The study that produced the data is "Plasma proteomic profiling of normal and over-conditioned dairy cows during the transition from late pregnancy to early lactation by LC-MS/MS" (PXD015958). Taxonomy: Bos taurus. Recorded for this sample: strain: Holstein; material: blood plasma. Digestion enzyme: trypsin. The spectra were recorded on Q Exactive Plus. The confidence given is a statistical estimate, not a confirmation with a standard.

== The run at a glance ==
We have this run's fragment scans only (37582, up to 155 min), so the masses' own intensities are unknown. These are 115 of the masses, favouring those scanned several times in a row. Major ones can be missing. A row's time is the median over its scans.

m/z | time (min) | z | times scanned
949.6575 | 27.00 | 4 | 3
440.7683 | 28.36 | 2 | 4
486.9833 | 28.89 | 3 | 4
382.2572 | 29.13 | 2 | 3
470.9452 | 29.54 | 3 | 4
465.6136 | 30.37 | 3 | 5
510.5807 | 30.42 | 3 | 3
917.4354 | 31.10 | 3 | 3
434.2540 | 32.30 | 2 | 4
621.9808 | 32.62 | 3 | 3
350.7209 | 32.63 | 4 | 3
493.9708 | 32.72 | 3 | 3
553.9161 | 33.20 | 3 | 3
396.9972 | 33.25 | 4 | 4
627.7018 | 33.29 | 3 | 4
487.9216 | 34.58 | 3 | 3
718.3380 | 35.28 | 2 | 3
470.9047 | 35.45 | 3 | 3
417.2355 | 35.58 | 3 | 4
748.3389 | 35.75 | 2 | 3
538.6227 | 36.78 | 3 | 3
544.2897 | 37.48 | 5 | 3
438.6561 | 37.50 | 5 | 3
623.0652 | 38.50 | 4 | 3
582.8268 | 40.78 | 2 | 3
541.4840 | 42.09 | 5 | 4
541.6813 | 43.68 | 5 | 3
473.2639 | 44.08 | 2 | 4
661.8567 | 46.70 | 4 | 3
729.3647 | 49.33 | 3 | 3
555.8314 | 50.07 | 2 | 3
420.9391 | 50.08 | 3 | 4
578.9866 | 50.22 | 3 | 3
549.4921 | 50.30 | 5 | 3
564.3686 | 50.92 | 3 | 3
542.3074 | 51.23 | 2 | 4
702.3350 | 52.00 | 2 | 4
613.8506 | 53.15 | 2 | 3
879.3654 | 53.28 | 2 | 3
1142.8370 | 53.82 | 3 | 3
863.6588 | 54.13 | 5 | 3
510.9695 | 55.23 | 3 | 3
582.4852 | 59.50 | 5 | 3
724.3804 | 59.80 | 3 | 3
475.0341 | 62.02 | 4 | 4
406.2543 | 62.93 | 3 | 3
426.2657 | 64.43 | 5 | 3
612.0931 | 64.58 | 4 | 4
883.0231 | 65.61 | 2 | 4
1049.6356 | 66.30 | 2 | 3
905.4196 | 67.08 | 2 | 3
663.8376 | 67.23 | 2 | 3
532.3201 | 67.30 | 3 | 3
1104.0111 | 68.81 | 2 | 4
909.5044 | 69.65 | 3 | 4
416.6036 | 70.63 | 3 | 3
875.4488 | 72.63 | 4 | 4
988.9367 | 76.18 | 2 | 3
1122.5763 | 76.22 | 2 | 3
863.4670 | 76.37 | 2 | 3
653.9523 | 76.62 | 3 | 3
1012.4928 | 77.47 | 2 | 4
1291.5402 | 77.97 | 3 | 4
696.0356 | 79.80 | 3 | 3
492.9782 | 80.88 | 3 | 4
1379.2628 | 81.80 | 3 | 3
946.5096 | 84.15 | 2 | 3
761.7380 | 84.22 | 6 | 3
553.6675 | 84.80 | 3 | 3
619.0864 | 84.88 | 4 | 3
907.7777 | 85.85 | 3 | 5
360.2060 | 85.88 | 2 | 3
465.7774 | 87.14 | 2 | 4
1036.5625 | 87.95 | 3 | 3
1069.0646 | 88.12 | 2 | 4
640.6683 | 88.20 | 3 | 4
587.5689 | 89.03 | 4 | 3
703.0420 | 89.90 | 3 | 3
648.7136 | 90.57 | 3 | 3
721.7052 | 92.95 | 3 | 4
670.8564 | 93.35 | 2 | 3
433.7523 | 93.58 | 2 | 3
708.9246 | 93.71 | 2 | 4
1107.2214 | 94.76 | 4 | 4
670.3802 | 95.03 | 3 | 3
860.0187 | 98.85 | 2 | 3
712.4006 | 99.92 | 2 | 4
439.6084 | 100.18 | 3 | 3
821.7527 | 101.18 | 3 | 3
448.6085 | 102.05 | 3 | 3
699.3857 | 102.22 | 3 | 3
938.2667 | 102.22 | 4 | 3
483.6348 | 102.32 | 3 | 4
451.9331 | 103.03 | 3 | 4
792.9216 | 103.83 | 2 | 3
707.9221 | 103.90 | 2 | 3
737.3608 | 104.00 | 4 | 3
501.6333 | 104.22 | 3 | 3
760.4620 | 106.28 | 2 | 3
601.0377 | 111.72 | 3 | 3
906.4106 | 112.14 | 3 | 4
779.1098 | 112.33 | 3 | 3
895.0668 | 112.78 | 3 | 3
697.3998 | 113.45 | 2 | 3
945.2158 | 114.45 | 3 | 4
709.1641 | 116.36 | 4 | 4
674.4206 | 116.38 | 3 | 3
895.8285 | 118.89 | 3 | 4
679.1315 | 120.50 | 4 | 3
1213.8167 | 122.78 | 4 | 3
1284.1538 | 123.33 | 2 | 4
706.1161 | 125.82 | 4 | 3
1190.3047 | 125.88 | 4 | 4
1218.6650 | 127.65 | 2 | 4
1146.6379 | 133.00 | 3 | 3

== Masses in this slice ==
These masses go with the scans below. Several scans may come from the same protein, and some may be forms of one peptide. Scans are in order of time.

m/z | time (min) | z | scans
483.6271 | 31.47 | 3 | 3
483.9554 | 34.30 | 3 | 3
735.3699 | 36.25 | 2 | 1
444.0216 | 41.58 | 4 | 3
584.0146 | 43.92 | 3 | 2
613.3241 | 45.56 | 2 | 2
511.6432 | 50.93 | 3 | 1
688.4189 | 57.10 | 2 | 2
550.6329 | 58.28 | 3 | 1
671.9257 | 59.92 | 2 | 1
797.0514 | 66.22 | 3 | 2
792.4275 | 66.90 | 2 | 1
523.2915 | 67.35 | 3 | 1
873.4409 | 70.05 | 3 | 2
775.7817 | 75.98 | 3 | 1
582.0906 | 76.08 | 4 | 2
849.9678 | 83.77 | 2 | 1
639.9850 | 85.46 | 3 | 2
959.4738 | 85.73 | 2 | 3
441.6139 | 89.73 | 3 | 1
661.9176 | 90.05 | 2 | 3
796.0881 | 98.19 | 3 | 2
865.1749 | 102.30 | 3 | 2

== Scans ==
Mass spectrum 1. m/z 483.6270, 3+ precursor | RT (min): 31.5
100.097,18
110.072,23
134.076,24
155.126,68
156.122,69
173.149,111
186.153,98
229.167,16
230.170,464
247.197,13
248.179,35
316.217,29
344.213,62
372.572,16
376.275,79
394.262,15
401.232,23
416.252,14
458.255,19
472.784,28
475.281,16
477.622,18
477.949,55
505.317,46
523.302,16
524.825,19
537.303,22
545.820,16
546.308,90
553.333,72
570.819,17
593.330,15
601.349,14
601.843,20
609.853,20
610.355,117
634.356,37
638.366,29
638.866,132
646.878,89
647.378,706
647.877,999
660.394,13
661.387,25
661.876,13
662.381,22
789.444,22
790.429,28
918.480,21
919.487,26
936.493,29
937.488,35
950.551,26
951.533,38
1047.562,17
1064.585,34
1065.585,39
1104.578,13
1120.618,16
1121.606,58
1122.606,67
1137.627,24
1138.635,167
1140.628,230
Best candidate: [+229.1629]-NGGK[+229.1629]EEK[+229.1629] (prob. 90%)
Marked peaks: 376.275 [y(1)] | 505.317 [y(2)] | 634.356 [y(3)] | 524.825 [y(5)^2+] | 553.333 [y(6)^2+] | 344.213 [b(1)] | 401.232 [b(2)] | 458.255 [b(3)] | 472.784 [b(5)^2+] | 537.303 [b(6)^2+] | 316.217 [a(1)] | 477.622 [prec-H2O^3+] | 477.949 [prec-NH3^3+] | 230.170 [tag ion]

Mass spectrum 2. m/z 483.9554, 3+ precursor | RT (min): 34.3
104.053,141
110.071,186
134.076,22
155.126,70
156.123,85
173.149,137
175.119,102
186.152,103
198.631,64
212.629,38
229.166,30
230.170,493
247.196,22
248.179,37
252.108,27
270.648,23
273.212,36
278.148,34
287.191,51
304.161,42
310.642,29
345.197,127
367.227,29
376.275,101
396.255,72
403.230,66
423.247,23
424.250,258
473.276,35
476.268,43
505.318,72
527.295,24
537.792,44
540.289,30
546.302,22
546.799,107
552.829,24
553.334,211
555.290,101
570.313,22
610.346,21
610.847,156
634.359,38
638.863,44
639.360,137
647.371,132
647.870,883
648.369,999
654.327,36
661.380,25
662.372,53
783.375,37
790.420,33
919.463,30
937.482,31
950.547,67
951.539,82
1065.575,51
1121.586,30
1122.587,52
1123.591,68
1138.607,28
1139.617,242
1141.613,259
Best candidate: [+229.1629]-N[+0.9840]GGK[+229.1629]EEK[+229.1629] (prob. 50%)
Marked peaks: 376.275 [y(1)] | 505.318 [y(2)] | 634.359 [y(3)] | 553.334 [y(6)^2+] | 345.197 [b(1)] | 473.276 [b(5)^2+] | 537.792 [b(6)^2+] | 230.170 [tag ion]

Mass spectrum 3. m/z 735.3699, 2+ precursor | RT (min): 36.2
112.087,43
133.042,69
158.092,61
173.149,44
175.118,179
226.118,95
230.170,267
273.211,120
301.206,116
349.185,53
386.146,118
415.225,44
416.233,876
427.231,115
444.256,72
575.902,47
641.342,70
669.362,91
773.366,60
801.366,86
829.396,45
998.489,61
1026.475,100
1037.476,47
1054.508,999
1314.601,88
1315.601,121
Best candidate: [+229.1629]-ADPQC[+57.0215]PQPATR (prob. 99%)
Marked peaks: 175.118 [y(1)] | 444.256 [y(4)] | 669.362 [y(6)] | 829.396 [y(7)] | 1054.508 [y(9)] | 301.206 [b(1)] | 416.233 [b(2)] | 641.342 [b(4)] | 801.366 [b(5)] | 1026.475 [b(7)] | 158.092 [y(1)-NH3] | 427.231 [y(4)-NH3] | 1037.476 [y(9)-NH3] | 273.211 [a(1)] | 998.489 [a(7)] | 226.118 [PQ internal] | 386.146 [PQC[+57.0215] internal] | 112.087 [imm(R-NH3)] | 133.042 [imm(C(cam))] | 230.170 [tag ion]

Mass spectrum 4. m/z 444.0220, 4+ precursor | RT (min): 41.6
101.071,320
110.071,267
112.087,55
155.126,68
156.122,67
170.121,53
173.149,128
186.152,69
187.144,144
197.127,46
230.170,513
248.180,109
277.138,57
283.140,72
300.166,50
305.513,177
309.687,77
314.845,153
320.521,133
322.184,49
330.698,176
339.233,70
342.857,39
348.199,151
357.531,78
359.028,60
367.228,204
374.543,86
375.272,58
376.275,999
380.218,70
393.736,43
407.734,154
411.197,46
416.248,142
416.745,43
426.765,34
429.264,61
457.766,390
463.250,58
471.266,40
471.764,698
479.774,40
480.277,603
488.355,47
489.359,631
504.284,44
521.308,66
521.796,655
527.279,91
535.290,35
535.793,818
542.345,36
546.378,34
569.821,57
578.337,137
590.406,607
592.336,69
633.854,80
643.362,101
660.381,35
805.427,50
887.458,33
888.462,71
Best candidate: [+229.1629]-HHRPGQQITLK[+229.1629] (prob. 99%)
Marked peaks: 376.275 [y(1)] | 489.359 [y(2)] | 590.406 [y(3)] | 367.228 [b(1)] | 504.284 [b(2)] | 660.381 [b(3)] | 330.698 [b(3)^2+] | 407.734 [b(5)^2+] | 471.764 [b(6)^2+] | 314.845 [b(6)^3+] | 535.793 [b(7)^2+] | 357.531 [b(7)^3+] | 592.336 [b(8)^2+] | 643.362 [b(3)-NH3] | 322.184 [b(3)-NH3^2+] | 463.250 [b(6)-NH3^2+] | 527.279 [b(7)-NH3^2+] | 633.854 [b(9)-H2O^2+] | 339.233 [a(1)] | 283.140 [PGQ internal] | 411.197 [PGQQ internal] | 101.071 [imm(Q)] | 110.071 [imm(H)] | 112.087 [imm(R-NH3)] | 230.170 [tag ion]

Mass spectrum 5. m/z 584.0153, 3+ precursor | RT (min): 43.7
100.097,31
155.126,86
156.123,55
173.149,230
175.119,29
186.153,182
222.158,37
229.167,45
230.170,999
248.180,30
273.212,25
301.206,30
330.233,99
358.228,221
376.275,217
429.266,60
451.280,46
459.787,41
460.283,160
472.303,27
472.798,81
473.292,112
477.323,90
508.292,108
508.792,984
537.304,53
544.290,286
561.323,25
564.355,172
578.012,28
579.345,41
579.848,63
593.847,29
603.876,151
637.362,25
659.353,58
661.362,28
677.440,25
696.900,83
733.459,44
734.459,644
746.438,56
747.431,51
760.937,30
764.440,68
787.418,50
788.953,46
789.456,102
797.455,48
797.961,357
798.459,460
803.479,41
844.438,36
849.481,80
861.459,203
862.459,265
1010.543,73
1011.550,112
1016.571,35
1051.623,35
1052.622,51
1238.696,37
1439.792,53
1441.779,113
Best candidate: [+229.1629]-QADK[+229.1629]N[+0.9840]GISTK[+229.1629] (prob. 99%)
Marked peaks: 376.275 [y(1)] | 477.323 [y(2)] | 564.355 [y(3)] | 677.440 [y(4)] | 734.459 [y(5)] | 849.481 [y(6)] | 603.876 [y(7)^2+] | 696.900 [y(9)^2+] | 358.228 [b(1)] | 429.266 [b(2)] | 544.290 [b(3)] | 451.280 [b(4)^2+] | 1016.571 [b(5)] | 508.792 [b(5)^2+] | 537.304 [b(6)^2+] | 593.847 [b(7)^2+] | 637.362 [b(8)^2+] | 330.233 [a(1)] | 578.012 [prec-H2O^3+] | 473.292 [DK[+229.1629] internal] | 659.353 [ADK[+229.1629]N[+0.9840] internal] | 230.170 [tag ion]

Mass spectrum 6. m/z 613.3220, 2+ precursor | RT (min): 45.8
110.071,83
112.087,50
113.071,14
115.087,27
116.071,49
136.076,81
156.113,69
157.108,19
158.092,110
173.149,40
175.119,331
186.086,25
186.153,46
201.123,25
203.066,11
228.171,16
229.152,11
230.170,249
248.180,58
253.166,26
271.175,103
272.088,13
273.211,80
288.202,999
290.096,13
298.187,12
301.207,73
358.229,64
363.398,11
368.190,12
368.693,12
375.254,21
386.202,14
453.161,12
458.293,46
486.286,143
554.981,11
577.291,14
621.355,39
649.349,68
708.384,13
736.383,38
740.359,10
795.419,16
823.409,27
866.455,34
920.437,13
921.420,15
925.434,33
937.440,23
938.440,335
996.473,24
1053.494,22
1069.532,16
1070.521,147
Best candidate: [+229.1629]-AGQYSSDLR (prob. 99%)
Marked peaks: 175.119 [y(1)] | 288.202 [y(2)] | 577.291 [y(5)] | 740.359 [y(6)] | 925.434 [y(8)] | 301.207 [b(1)] | 358.229 [b(2)] | 486.286 [b(3)] | 649.349 [b(4)] | 736.383 [b(5)] | 823.409 [b(6)] | 938.440 [b(7)] | 157.108 [y(1)-H2O] | 158.092 [y(1)-NH3] | 271.175 [y(2)-NH3] | 386.202 [y(3)-NH3] | 920.437 [b(7)-H2O] | 921.420 [b(7)-NH3] | 273.211 [a(1)] | 458.293 [a(3)] | 621.355 [a(4)] | 708.384 [a(5)] | 795.419 [a(6)] | 186.086 [GQ internal] | 203.066 [SD internal] | 272.088 [SSD-H2O internal] | 290.096 [SSD internal] | 453.161 [YSSD internal] | 112.087 [imm(R-NH3)] | 136.076 [imm(Y)] | 230.170 [tag ion]

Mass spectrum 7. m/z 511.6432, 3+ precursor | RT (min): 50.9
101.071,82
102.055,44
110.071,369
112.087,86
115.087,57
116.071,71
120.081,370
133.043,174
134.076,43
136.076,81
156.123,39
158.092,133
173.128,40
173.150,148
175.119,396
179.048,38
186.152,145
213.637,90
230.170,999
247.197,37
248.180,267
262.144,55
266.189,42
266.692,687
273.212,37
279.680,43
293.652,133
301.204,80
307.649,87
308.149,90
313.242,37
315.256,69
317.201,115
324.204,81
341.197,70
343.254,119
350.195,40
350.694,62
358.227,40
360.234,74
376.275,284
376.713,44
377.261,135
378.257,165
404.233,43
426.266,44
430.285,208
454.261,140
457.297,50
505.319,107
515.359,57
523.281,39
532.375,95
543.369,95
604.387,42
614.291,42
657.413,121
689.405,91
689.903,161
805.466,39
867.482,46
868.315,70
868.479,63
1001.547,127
Best candidate: [+229.1629]-LSINTQN[+0.9840]K[+229.1629]R (prob. 99%)
Marked peaks: 175.119 [y(1)] | 532.375 [y(2)] | 266.692 [y(2)^2+] | 324.204 [y(3)^2+] | 343.254 [b(1)] | 430.285 [b(2)] | 543.369 [b(3)] | 657.413 [b(4)] | 1001.547 [b(7)] | 158.092 [y(1)-NH3] | 315.256 [a(1)] | 101.071 [imm(Q)] | 112.087 [imm(R-NH3)] | 230.170 [tag ion]

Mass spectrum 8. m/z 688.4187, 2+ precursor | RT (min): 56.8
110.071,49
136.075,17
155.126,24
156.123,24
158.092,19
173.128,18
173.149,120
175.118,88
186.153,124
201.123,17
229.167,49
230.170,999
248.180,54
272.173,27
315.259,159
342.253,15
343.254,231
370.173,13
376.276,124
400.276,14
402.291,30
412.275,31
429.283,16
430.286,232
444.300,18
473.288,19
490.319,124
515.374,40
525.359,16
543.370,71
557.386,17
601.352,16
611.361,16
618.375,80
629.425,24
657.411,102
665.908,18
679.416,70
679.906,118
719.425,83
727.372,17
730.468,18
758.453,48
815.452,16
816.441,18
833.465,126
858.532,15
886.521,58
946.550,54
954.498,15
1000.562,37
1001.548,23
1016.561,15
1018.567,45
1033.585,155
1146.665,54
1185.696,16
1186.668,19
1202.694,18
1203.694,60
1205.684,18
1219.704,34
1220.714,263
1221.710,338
Against scan 7, this peptide measures about 157.08 Da lighter. Recurring here: that scan's b(1), b(2), b(3) and b(4).
Best candidate: [+229.1629]-LSINTQNK[+229.1629] (prob. 99%)
Marked peaks: 376.276 [y(1)] | 490.319 [y(2)] | 618.375 [y(3)] | 719.425 [y(4)] | 833.465 [y(5)] | 946.550 [y(6)] | 1033.585 [y(7)] | 343.254 [b(1)] | 430.286 [b(2)] | 543.370 [b(3)] | 657.411 [b(4)] | 758.453 [b(5)] | 886.521 [b(6)] | 1000.562 [b(7)] | 473.288 [y(2)-NH3] | 601.352 [y(3)-NH3] | 815.452 [y(5)-H2O] | 816.441 [y(5)-NH3] | 1016.561 [y(7)-NH3] | 412.275 [b(2)-H2O] | 525.359 [b(3)-H2O] | 315.259 [a(1)] | 402.291 [a(2)] | 515.374 [a(3)] | 730.468 [a(5)] | 679.416 [prec-H2O^2+] | 679.906 [prec-NH3^2+] | 173.128 [SI-CO internal] | 201.123 [SI internal] | 230.170 [tag ion]

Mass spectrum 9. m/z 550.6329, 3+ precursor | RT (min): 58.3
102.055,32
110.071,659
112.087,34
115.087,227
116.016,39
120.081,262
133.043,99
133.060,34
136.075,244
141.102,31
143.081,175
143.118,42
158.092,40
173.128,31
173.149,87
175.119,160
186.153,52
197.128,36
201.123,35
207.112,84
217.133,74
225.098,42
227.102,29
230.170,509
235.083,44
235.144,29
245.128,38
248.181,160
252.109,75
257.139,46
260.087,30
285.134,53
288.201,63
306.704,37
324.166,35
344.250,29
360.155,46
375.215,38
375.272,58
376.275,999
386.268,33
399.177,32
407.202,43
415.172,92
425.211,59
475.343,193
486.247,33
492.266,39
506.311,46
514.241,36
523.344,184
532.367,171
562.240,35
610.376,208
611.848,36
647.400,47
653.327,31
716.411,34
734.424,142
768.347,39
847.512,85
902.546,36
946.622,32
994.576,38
Best candidate: AAVYNHFISDGVK[+229.1629] (prob. 99%)
Marked peaks: 376.275 [y(1)] | 475.343 [y(2)] | 532.367 [y(3)] | 734.424 [y(5)] | 847.512 [y(6)] | 994.576 [y(7)] | 143.081 [b(2)] | 716.411 [y(5)-H2O] | 115.087 [a(2)] | 173.128 [IS-CO internal] | 201.123 [IS internal] | 252.109 [NH internal] | 257.139 [HF-CO internal] | 260.087 [SDG internal] | 285.134 [HF internal] | 399.177 [NHF internal] | 415.172 [YNH internal] | 514.241 [VYNH internal] | 562.240 [YNHF internal] | 110.071 [imm(H)] | 120.081 [imm(F)] | 136.075 [imm(Y)] | 230.170 [tag ion]

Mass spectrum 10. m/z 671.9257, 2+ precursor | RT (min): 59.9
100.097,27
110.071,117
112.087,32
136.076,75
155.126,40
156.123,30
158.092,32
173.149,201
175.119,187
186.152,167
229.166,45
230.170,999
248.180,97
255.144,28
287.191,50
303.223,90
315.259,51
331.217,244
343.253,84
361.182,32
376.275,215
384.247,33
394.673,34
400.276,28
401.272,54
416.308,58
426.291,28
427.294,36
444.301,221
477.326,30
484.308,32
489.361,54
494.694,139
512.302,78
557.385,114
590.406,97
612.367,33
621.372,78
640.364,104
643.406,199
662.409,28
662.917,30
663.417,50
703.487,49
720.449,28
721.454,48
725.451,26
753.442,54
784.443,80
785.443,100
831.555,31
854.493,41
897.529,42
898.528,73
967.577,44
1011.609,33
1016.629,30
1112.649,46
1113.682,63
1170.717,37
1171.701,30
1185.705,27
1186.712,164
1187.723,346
Relative to scan 4, this peptide measures about 430.22 Da lighter. Shared peaks include scan 4's y(1), y(2) and y(3).
Best candidate: [+229.1629]-PGQQITLK[+229.1629] (prob. 99%)
Marked peaks: 376.275 [y(1)] | 489.361 [y(2)] | 590.406 [y(3)] | 703.487 [y(4)] | 831.555 [y(5)] | 1016.629 [y(7)] | 384.247 [b(2)] | 512.302 [b(3)] | 640.364 [b(4)] | 753.442 [b(5)] | 854.493 [b(6)] | 967.577 [b(7)] | 484.308 [a(3)] | 612.367 [a(4)] | 725.451 [a(5)] | 662.917 [prec-H2O^2+] | 663.417 [prec-NH3^2+] | 230.170 [tag ion]

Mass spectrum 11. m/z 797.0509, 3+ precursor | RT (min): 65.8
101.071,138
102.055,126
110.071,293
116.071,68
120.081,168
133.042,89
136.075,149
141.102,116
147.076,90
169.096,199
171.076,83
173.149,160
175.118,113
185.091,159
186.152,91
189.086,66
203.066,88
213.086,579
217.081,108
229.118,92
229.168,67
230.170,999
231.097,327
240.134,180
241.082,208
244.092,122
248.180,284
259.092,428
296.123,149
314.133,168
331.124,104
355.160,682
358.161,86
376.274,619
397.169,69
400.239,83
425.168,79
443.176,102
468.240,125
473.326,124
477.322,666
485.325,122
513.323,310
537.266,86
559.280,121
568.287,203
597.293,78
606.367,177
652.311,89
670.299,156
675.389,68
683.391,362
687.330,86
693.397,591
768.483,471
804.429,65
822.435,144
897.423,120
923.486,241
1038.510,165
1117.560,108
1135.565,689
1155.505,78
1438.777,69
Best candidate: EEVPAADLSDQVPDTESETK[+229.1629] (prob. 99%)
Marked peaks: 376.274 [y(1)] | 477.322 [y(2)] | 606.367 [y(3)] | 693.397 [y(4)] | 822.435 [y(5)] | 923.486 [y(6)] | 1038.510 [y(7)] | 1135.565 [y(8)] | 568.287 [y(8)^2+] | 259.092 [b(2)] | 358.161 [b(3)] | 597.293 [b(6)] | 1155.505 [b(11)] | 675.389 [y(4)-H2O] | 804.429 [y(5)-H2O] | 1117.560 [y(8)-H2O] | 559.280 [y(8)-H2O^2+] | 241.082 [b(2)-H2O] | 102.055 [a(1)] | 231.097 [a(2)] | 240.134 [PAA internal] | 296.123 [PDT-H2O internal] | 314.133 [PDT internal] | 331.124 [SDQ internal] | 355.160 [PAAD internal] | 443.176 [PDTE internal] | 101.071 [imm(Q)] | 230.170 [tag ion]

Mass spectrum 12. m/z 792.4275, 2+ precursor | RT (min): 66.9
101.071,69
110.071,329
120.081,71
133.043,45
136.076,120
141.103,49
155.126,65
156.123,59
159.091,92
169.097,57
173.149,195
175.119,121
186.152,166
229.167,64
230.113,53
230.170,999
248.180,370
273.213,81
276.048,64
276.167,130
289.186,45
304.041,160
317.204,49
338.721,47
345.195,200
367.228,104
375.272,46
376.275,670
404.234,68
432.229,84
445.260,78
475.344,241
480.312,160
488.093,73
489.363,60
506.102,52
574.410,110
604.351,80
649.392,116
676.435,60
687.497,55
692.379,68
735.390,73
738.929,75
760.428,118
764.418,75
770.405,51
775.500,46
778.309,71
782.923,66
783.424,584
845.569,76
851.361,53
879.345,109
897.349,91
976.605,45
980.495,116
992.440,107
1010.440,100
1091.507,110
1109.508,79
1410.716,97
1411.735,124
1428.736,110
Best candidate: [+229.1629]-DSC[+57.0215]M[+15.9949]GTLVVK[+229.1629] (prob. 99%)
Marked peaks: 376.275 [y(1)] | 475.344 [y(2)] | 574.410 [y(3)] | 687.497 [y(4)] | 845.569 [y(6)] | 345.195 [b(1)] | 432.229 [b(2)] | 897.349 [b(6)] | 1010.440 [b(7)] | 1109.508 [b(8)] | 778.309 [b(5)-H2O] | 879.345 [b(6)-H2O] | 992.440 [b(7)-H2O] | 1091.507 [b(8)-H2O] | 317.204 [a(1)] | 404.234 [a(2)] | 760.428 [prec-CH4SO^2+] | 783.424 [prec-H2O^2+] | 133.043 [imm(C(cam))] | 230.170 [tag ion]

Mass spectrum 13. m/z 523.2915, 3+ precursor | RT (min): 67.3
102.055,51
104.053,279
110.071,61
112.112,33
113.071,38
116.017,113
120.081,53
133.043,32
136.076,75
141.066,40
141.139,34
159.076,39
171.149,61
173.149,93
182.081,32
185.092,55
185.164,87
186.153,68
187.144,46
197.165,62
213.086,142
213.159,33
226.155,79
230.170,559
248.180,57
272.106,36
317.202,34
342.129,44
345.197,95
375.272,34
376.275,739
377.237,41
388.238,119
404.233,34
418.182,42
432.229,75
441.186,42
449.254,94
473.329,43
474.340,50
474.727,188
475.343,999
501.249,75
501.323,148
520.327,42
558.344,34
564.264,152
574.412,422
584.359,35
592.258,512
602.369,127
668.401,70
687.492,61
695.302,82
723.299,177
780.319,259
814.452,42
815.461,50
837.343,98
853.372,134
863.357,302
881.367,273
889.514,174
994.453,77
Relative to scan 12, the neutral mass is about 15.99 Da lighter. The peaks in common include that scan's b(1), b(2), y(1), y(2), y(3) and y(4). Shifted by that mass: scan 12's b(6) to 881.367, b(7) to 994.453.
Best candidate: [+229.1629]-DSC[+57.0215]MGTLVVK[+229.1629] (prob. 99%)
Marked peaks: 376.275 [y(1)] | 475.343 [y(2)] | 574.412 [y(3)] | 687.492 [y(4)] | 345.197 [b(1)] | 432.229 [b(2)] | 592.258 [b(3)] | 723.299 [b(4)] | 780.319 [b(5)] | 881.367 [b(6)] | 994.453 [b(7)] | 863.357 [b(6)-H2O] | 317.202 [a(1)] | 404.233 [a(2)] | 564.264 [a(3)] | 695.302 [a(4)] | 853.372 [a(6)] | 141.066 [GT-H2O internal] | 159.076 [GT internal] | 185.164 [LV-CO internal] | 213.159 [LV internal] | 104.053 [imm(M)] | 133.043 [imm(C(cam))] | 230.170 [tag ion]

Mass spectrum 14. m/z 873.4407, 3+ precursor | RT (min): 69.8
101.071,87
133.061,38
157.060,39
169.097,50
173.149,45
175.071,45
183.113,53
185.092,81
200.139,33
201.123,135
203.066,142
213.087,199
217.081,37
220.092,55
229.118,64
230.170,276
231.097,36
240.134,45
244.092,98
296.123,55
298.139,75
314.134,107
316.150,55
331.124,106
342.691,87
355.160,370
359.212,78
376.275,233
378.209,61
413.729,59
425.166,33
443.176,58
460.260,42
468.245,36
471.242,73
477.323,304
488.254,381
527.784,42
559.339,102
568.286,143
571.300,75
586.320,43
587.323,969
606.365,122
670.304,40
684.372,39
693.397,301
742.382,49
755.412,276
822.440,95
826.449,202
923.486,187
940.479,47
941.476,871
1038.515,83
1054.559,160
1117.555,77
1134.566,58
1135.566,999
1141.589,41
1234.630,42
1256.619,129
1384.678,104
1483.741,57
Against scan 11, this peptide measures about 229.17 Da heavier. The peaks in common include that scan's y(2), y(3), y(4), y(5), y(6), y(7), y(8) and y(8)^2+. Moved by the same mass: that scan's b(2) to 488.254, b(3) to 587.323, b(6) to 826.449, b(11) to 1384.678.
Best candidate: [+229.1629]-EEVPAADLSDQVPDTESETK[+229.1629] (prob. 99%)
Marked peaks: 376.275 [y(1)] | 477.323 [y(2)] | 606.365 [y(3)] | 693.397 [y(4)] | 822.440 [y(5)] | 923.486 [y(6)] | 1038.515 [y(7)] | 1135.566 [y(8)] | 568.286 [y(8)^2+] | 1234.630 [y(9)] | 359.212 [b(1)] | 488.254 [b(2)] | 587.323 [b(3)] | 684.372 [b(4)] | 755.412 [b(5)] | 826.449 [b(6)] | 941.476 [b(7)] | 1054.559 [b(8)] | 1141.589 [b(9)] | 1256.619 [b(10)] | 1384.678 [b(11)] | 1483.741 [b(12)] | 1117.555 [y(8)-H2O] | 460.260 [a(2)] | 169.097 [PA internal] | 175.071 [SD-CO internal] | 183.113 [LS-H2O internal] | 185.092 [PD-CO internal] | 201.123 [LS internal] | 203.066 [SD internal] | 213.087 [PD internal] | 217.081 [DT internal] | 229.118 [EV internal] | 231.097 [TE internal] | 240.134 [PAA internal] | 244.092 [DQ internal] | 296.123 [PDT-H2O internal] | 298.139 [DLS-H2O internal] | 314.134 [PDT internal] | 316.150 [DLS internal] | 331.124 [SDQ internal] | 355.160 [PAAD internal] | 443.176 [PDTE internal] | 468.245 [PAADL internal] | 101.071 [imm(Q)] | 230.170 [tag ion]

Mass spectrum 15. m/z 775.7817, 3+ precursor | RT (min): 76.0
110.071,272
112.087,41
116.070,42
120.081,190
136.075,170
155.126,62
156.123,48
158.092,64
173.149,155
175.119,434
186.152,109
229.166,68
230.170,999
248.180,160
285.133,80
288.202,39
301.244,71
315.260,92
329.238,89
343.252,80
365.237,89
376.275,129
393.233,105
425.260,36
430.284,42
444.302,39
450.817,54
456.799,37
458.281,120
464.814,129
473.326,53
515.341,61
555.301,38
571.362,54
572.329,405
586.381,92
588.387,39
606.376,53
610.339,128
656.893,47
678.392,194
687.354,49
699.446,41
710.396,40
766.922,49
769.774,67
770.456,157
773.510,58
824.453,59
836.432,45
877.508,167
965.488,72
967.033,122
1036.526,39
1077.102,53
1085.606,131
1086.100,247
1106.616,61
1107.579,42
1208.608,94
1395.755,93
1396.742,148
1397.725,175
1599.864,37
Best candidate: [+229.1629]-VELK[+229.1629]PGETLNVN[+0.9840]FHLR (prob. 99%)
Marked peaks: 175.119 [y(1)] | 288.202 [y(2)] | 425.260 [y(3)] | 572.329 [y(4)] | 687.354 [y(5)] | 1397.725 [y(12)] | 329.238 [b(1)] | 458.281 [b(2)] | 571.362 [b(3)] | 464.814 [b(4)^2+] | 606.376 [b(7)^2+] | 656.893 [b(8)^2+] | 770.456 [b(10)^2+] | 877.508 [b(12)^2+] | 158.092 [y(1)-NH3] | 555.301 [y(4)-NH3] | 301.244 [a(1)] | 430.284 [a(2)] | 769.774 [prec-H2O^3+] | 110.071 [imm(H)] | 112.087 [imm(R-NH3)] | 120.081 [imm(F)] | 230.170 [tag ion]

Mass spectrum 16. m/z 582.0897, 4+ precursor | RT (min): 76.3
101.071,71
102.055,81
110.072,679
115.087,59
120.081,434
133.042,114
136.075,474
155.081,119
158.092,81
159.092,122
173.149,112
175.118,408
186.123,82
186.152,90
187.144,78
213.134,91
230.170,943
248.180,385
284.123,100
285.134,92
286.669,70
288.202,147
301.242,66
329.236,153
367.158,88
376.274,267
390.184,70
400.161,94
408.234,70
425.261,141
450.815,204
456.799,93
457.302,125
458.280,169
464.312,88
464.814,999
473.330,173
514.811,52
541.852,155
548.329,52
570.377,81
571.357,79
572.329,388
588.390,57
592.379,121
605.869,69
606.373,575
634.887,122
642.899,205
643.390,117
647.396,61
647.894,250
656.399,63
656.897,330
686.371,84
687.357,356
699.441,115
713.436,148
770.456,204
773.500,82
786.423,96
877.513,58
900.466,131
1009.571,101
Same neutral mass as scan 15, at another charge and at about the same time. Recurring here: that scan's b(8)^2+, b(10)^2+, b(12)^2+, y(1), y(2), y(3), y(4) and y(5).
Best candidate: [+229.1629]-VELK[+229.1629]PGETLNVN[+0.9840]FHLR (prob. 99%)
Marked peaks: 175.118 [y(1)] | 288.202 [y(2)] | 425.261 [y(3)] | 213.134 [y(3)^2+] | 572.329 [y(4)] | 286.669 [y(4)^2+] | 687.357 [y(5)] | 786.423 [y(6)] | 900.466 [y(7)] | 329.236 [b(1)] | 458.280 [b(2)] | 464.814 [b(4)^2+] | 541.852 [b(6)^2+] | 606.373 [b(7)^2+] | 656.897 [b(8)^2+] | 713.436 [b(9)^2+] | 770.456 [b(10)^2+] | 877.513 [b(12)^2+] | 158.092 [y(1)-NH3] | 408.234 [y(3)-NH3] | 647.894 [b(8)-H2O^2+] | 301.242 [a(1)] | 155.081 [PG internal] | 284.123 [PGE internal] | 285.134 [FH internal] | 400.161 [N[+0.9840]FH internal] | 102.055 [imm(E)] | 110.072 [imm(H)] | 120.081 [imm(F)] | 230.170 [tag ion]

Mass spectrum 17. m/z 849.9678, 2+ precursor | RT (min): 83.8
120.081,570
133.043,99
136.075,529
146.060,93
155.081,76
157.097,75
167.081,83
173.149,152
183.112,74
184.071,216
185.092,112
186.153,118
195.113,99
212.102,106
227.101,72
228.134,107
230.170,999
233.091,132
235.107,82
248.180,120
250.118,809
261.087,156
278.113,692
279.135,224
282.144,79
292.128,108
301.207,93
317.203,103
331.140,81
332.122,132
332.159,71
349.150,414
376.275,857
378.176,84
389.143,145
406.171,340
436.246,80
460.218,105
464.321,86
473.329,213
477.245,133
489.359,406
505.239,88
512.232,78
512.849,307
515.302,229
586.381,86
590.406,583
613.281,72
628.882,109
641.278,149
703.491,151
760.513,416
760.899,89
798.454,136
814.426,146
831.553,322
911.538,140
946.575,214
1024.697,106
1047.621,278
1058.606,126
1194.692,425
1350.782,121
Best candidate: NYAGVFTDAGLTLK[+229.1629] (prob. 99%)
Marked peaks: 376.275 [y(1)] | 489.359 [y(2)] | 590.406 [y(3)] | 703.491 [y(4)] | 760.513 [y(5)] | 831.553 [y(6)] | 946.575 [y(7)] | 1047.621 [y(8)] | 1194.692 [y(9)] | 1350.782 [y(11)] | 278.113 [b(2)] | 349.150 [b(3)] | 406.171 [b(4)] | 505.239 [b(5)] | 261.087 [b(2)-NH3] | 331.140 [b(3)-H2O] | 332.122 [b(3)-NH3] | 389.143 [b(4)-NH3] | 250.118 [a(2)] | 378.176 [a(4)] | 477.245 [a(5)] | 157.097 [GV internal] | 228.134 [AGV internal] | 235.107 [YA internal] | 292.128 [YAG internal] | 120.081 [imm(F)] | 136.075 [imm(Y)] | 230.170 [tag ion]

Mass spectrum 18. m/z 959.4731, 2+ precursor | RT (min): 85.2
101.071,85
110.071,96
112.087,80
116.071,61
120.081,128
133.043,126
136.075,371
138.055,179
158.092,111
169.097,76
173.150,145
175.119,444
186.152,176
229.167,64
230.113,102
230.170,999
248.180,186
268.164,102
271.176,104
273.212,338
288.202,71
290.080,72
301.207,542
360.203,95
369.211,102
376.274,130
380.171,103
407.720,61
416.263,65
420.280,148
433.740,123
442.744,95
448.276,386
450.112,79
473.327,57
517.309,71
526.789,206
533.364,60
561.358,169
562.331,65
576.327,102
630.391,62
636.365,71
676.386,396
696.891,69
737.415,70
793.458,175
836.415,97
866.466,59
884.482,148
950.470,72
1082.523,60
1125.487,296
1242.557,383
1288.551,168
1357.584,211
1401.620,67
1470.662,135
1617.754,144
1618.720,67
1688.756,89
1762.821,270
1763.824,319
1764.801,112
Best candidate: [+229.1629]-AFLDC[+57.0215]C[+57.0215]EYITQLR (prob. 99%)
Marked peaks: 175.119 [y(1)] | 288.202 [y(2)] | 416.263 [y(3)] | 517.309 [y(4)] | 630.391 [y(5)] | 793.458 [y(6)] | 1082.523 [y(8)] | 1242.557 [y(9)] | 1357.584 [y(10)] | 1470.662 [y(11)] | 301.207 [b(1)] | 448.276 [b(2)] | 561.358 [b(3)] | 676.386 [b(4)] | 836.415 [b(5)] | 1125.487 [b(7)] | 1288.551 [b(8)] | 158.092 [y(1)-NH3] | 271.176 [y(2)-NH3] | 273.212 [a(1)] | 420.280 [a(2)] | 533.364 [a(3)] | 950.470 [prec-H2O^2+] | 230.113 [TQ internal] | 290.080 [C[+57.0215]E internal] | 450.112 [C[+57.0215]C[+57.0215]E internal] | 101.071 [imm(Q)] | 112.087 [imm(R-NH3)] | 120.081 [imm(F)] | 133.043 [imm(C(cam))] | 136.075 [imm(Y)] | 230.170 [tag ion]

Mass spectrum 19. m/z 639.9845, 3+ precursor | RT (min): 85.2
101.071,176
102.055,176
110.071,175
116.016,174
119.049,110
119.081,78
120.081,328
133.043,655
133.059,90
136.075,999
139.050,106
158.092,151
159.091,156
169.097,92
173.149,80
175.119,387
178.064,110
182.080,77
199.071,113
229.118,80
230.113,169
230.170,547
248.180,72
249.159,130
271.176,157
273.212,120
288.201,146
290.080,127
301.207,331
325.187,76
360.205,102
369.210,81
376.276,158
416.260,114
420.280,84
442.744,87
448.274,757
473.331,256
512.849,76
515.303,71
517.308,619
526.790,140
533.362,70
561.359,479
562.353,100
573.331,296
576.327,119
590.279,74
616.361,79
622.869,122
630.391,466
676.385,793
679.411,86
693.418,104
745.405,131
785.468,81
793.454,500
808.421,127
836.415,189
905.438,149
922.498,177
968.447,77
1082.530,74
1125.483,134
The same neutral mass as scan 18, at another charge and at about the same time. Shared peaks include scan 18's b(7), y(1), y(2), y(3), y(4), y(5), y(6) and y(8).
Best candidate: [+229.1629]-AFLDC[+57.0215]C[+57.0215]EYITQLR (prob. 99%)
Marked peaks: 175.119 [y(1)] | 288.201 [y(2)] | 416.260 [y(3)] | 517.308 [y(4)] | 630.391 [y(5)] | 793.454 [y(6)] | 922.498 [y(7)] | 1082.530 [y(8)] | 301.207 [b(1)] | 448.274 [b(2)] | 561.359 [b(3)] | 676.385 [b(4)] | 836.415 [b(5)] | 1125.483 [b(7)] | 158.092 [y(1)-NH3] | 271.176 [y(2)-NH3] | 273.212 [a(1)] | 420.280 [a(2)] | 533.362 [a(3)] | 808.421 [a(5)] | 229.118 [LD internal] | 230.113 [TQ internal] | 290.080 [C[+57.0215]E internal] | 101.071 [imm(Q)] | 102.055 [imm(E)] | 120.081 [imm(F)] | 133.043 [imm(C(cam))] | 136.075 [imm(Y)] | 230.170 [tag ion]

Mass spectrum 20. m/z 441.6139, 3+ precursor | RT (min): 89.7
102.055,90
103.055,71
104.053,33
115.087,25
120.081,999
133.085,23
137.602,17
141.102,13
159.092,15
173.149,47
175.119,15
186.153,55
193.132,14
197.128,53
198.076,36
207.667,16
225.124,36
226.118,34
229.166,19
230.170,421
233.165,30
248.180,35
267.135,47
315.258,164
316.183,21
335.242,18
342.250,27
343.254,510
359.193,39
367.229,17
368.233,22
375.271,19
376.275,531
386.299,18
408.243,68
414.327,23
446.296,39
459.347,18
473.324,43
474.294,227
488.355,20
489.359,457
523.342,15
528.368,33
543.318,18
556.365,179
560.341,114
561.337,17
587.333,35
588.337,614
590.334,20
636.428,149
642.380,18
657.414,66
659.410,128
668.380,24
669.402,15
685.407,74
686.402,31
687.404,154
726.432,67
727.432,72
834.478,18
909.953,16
Best candidate: [+229.1629]-LMNVFLK[+229.1629] (prob. 98%)
Marked peaks: 376.275 [y(1)] | 489.359 [y(2)] | 636.428 [y(3)] | 343.254 [b(1)] | 474.294 [b(2)] | 588.337 [b(3)] | 687.404 [b(4)] | 834.478 [b(5)] | 315.258 [a(1)] | 446.296 [a(2)] | 560.341 [a(3)] | 659.410 [a(4)] | 104.053 [imm(M)] | 120.081 [imm(F)] | 230.170 [tag ion]

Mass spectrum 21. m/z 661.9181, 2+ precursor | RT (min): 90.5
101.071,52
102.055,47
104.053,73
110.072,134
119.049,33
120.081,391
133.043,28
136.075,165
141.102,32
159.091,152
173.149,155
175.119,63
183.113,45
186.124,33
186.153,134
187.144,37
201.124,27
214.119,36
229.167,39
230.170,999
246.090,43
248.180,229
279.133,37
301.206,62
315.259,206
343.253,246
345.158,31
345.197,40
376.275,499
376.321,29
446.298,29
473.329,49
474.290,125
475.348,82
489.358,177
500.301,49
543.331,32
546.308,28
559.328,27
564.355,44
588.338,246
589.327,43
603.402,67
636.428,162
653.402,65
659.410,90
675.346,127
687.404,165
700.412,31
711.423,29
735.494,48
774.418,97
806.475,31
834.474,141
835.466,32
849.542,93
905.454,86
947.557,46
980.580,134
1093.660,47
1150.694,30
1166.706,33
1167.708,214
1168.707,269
The same neutral mass as scan 20, in a different charge state. Shared peaks include that scan's b(1), b(2), b(3), b(4), b(5), y(1), y(2) and y(3).
Best candidate: [+229.1629]-LMNVFLK[+229.1629] (prob. 99%)
Marked peaks: 376.275 [y(1)] | 489.358 [y(2)] | 636.428 [y(3)] | 735.494 [y(4)] | 849.542 [y(5)] | 980.580 [y(6)] | 343.253 [b(1)] | 474.290 [b(2)] | 588.338 [b(3)] | 687.404 [b(4)] | 834.474 [b(5)] | 947.557 [b(6)] | 315.259 [a(1)] | 446.298 [a(2)] | 659.410 [a(4)] | 806.475 [a(5)] | 653.402 [prec-NH3^2+] | 186.124 [NV-CO internal] | 214.119 [NV internal] | 246.090 [MN internal] | 345.158 [MNV internal] | 104.053 [imm(M)] | 120.081 [imm(F)] | 230.170 [tag ion]

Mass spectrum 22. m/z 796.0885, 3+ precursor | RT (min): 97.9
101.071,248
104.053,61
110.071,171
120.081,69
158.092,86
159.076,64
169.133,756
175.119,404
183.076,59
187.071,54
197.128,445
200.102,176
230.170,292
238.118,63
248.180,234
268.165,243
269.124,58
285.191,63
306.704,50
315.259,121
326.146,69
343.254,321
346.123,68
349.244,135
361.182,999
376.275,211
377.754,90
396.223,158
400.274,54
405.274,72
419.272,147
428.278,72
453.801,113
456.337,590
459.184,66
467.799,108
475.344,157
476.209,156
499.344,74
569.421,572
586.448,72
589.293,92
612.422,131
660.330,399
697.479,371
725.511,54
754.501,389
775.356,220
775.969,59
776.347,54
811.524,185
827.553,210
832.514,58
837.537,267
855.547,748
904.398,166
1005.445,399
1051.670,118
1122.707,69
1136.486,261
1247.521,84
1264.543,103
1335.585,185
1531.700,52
Best candidate: [+229.1629]-ILLQGTPVAQMTEDAIDGER (prob. 99%)
Marked peaks: 175.119 [y(1)] | 361.182 [y(3)] | 476.209 [y(4)] | 589.293 [y(5)] | 660.330 [y(6)] | 775.356 [y(7)] | 904.398 [y(8)] | 1005.445 [y(9)] | 1136.486 [y(10)] | 1264.543 [y(11)] | 1335.585 [y(12)] | 1531.700 [y(14)] | 343.254 [b(1)] | 456.337 [b(2)] | 569.421 [b(3)] | 697.479 [b(4)] | 754.501 [b(5)] | 855.547 [b(6)] | 1051.670 [b(8)] | 1122.707 [b(9)] | 158.092 [y(1)-NH3] | 459.184 [y(4)-NH3] | 1247.521 [y(11)-NH3] | 837.537 [b(6)-H2O] | 315.259 [a(1)] | 827.553 [a(6)] | 159.076 [GT internal] | 169.133 [PV-CO internal] | 187.071 [DA internal] | 197.128 [PV internal] | 200.102 [AQ internal] | 268.165 [PVA internal] | 346.123 [TED internal] | 396.223 [PVAQ internal] | 101.071 [imm(Q)] | 104.053 [imm(M)] | 230.170 [tag ion]

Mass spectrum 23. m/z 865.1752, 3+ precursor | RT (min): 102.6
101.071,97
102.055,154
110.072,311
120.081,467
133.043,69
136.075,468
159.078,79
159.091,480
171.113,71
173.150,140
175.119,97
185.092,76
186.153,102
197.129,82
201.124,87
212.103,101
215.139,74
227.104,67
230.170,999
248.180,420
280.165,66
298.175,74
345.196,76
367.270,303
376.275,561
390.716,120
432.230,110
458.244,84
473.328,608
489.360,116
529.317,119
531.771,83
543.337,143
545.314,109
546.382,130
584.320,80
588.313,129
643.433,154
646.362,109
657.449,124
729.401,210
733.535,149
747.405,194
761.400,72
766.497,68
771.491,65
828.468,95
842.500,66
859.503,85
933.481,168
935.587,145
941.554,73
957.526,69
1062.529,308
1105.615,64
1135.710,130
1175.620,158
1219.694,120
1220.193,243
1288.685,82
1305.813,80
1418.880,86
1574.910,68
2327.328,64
Best candidate: [+229.1629]-DSITTWEILAVSLSDK[+229.1629]K[+229.1629] (prob. 99%)
Marked peaks: 376.275 [y(1)] | 733.535 [y(2)] | 367.270 [y(2)^2+] | 935.587 [y(4)] | 1135.710 [y(6)] | 1305.813 [y(8)] | 1418.880 [y(9)] | 766.497 [y(10)^2+] | 345.196 [b(1)] | 432.230 [b(2)] | 545.314 [b(3)] | 646.362 [b(4)] | 747.405 [b(5)] | 933.481 [b(6)] | 1062.529 [b(7)] | 1175.620 [b(8)] | 1288.685 [b(9)] | 729.401 [b(5)-H2O] | 859.503 [prec-NH3^3+] | 102.055 [imm(E)] | 159.091 [imm(W)] | 230.170 [tag ion]

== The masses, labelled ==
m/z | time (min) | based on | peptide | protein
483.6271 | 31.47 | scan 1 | [+229.1629]-NGGK[+229.1629]EEK[+229.1629] | C3
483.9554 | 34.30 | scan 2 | [+229.1629]-N[+0.9840]GGK[+229.1629]EEK[+229.1629] (only a guess) | C3, if the peptide is right
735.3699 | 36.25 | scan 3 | [+229.1629]-ADPQC[+57.0215]PQPATR | C3
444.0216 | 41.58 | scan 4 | [+229.1629]-HHRPGQQITLK[+229.1629] | C3
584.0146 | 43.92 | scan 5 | [+229.1629]-QADK[+229.1629]N[+0.9840]GISTK[+229.1629] | C3
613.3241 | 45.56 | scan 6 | [+229.1629]-AGQYSSDLR | C3
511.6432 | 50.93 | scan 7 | [+229.1629]-LSINTQN[+0.9840]K[+229.1629]R | C3
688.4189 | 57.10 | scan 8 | [+229.1629]-LSINTQNK[+229.1629] | C3
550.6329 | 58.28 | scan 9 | AAVYNHFISDGVK[+229.1629] | C3
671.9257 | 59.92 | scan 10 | [+229.1629]-PGQQITLK[+229.1629] | C3
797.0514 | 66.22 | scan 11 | EEVPAADLSDQVPDTESETK[+229.1629] | C3
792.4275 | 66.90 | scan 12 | [+229.1629]-DSC[+57.0215]M[+15.9949]GTLVVK[+229.1629] | C3
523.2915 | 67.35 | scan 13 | [+229.1629]-DSC[+57.0215]MGTLVVK[+229.1629] | C3
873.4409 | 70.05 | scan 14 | [+229.1629]-EEVPAADLSDQVPDTESETK[+229.1629] | C3
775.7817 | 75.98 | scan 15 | [+229.1629]-VELK[+229.1629]PGETLNVN[+0.9840]FHLR | C3
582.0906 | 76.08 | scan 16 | [+229.1629]-VELK[+229.1629]PGETLNVN[+0.9840]FHLR | C3
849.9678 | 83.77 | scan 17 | NYAGVFTDAGLTLK[+229.1629] | C3
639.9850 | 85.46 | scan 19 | [+229.1629]-AFLDC[+57.0215]C[+57.0215]EYITQLR | C3
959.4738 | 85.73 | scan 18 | [+229.1629]-AFLDC[+57.0215]C[+57.0215]EYITQLR | C3
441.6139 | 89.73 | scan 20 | [+229.1629]-LMNVFLK[+229.1629] | C3
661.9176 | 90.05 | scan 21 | [+229.1629]-LMNVFLK[+229.1629] | C3
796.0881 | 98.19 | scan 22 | [+229.1629]-ILLQGTPVAQMTEDAIDGER | C3
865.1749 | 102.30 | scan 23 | [+229.1629]-DSITTWEILAVSLSDK[+229.1629]K[+229.1629] | C3

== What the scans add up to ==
- Scans 1, 3, 4, 5, 6, 7, 8, 9, 10, 11, 12, 13, 14, 15, 16, 17, 18, 19, 20, 21, 22 and 23: 17 peptides of Complement C3 (C3, Q2UVX4). These scans cover residues 407-415, 461-476, 555-582, 632-645, 656-666, 681-689, 721-733, 779-812, 913-925 and 959-998 of its 1661 residues. Scan 2 may belong here too.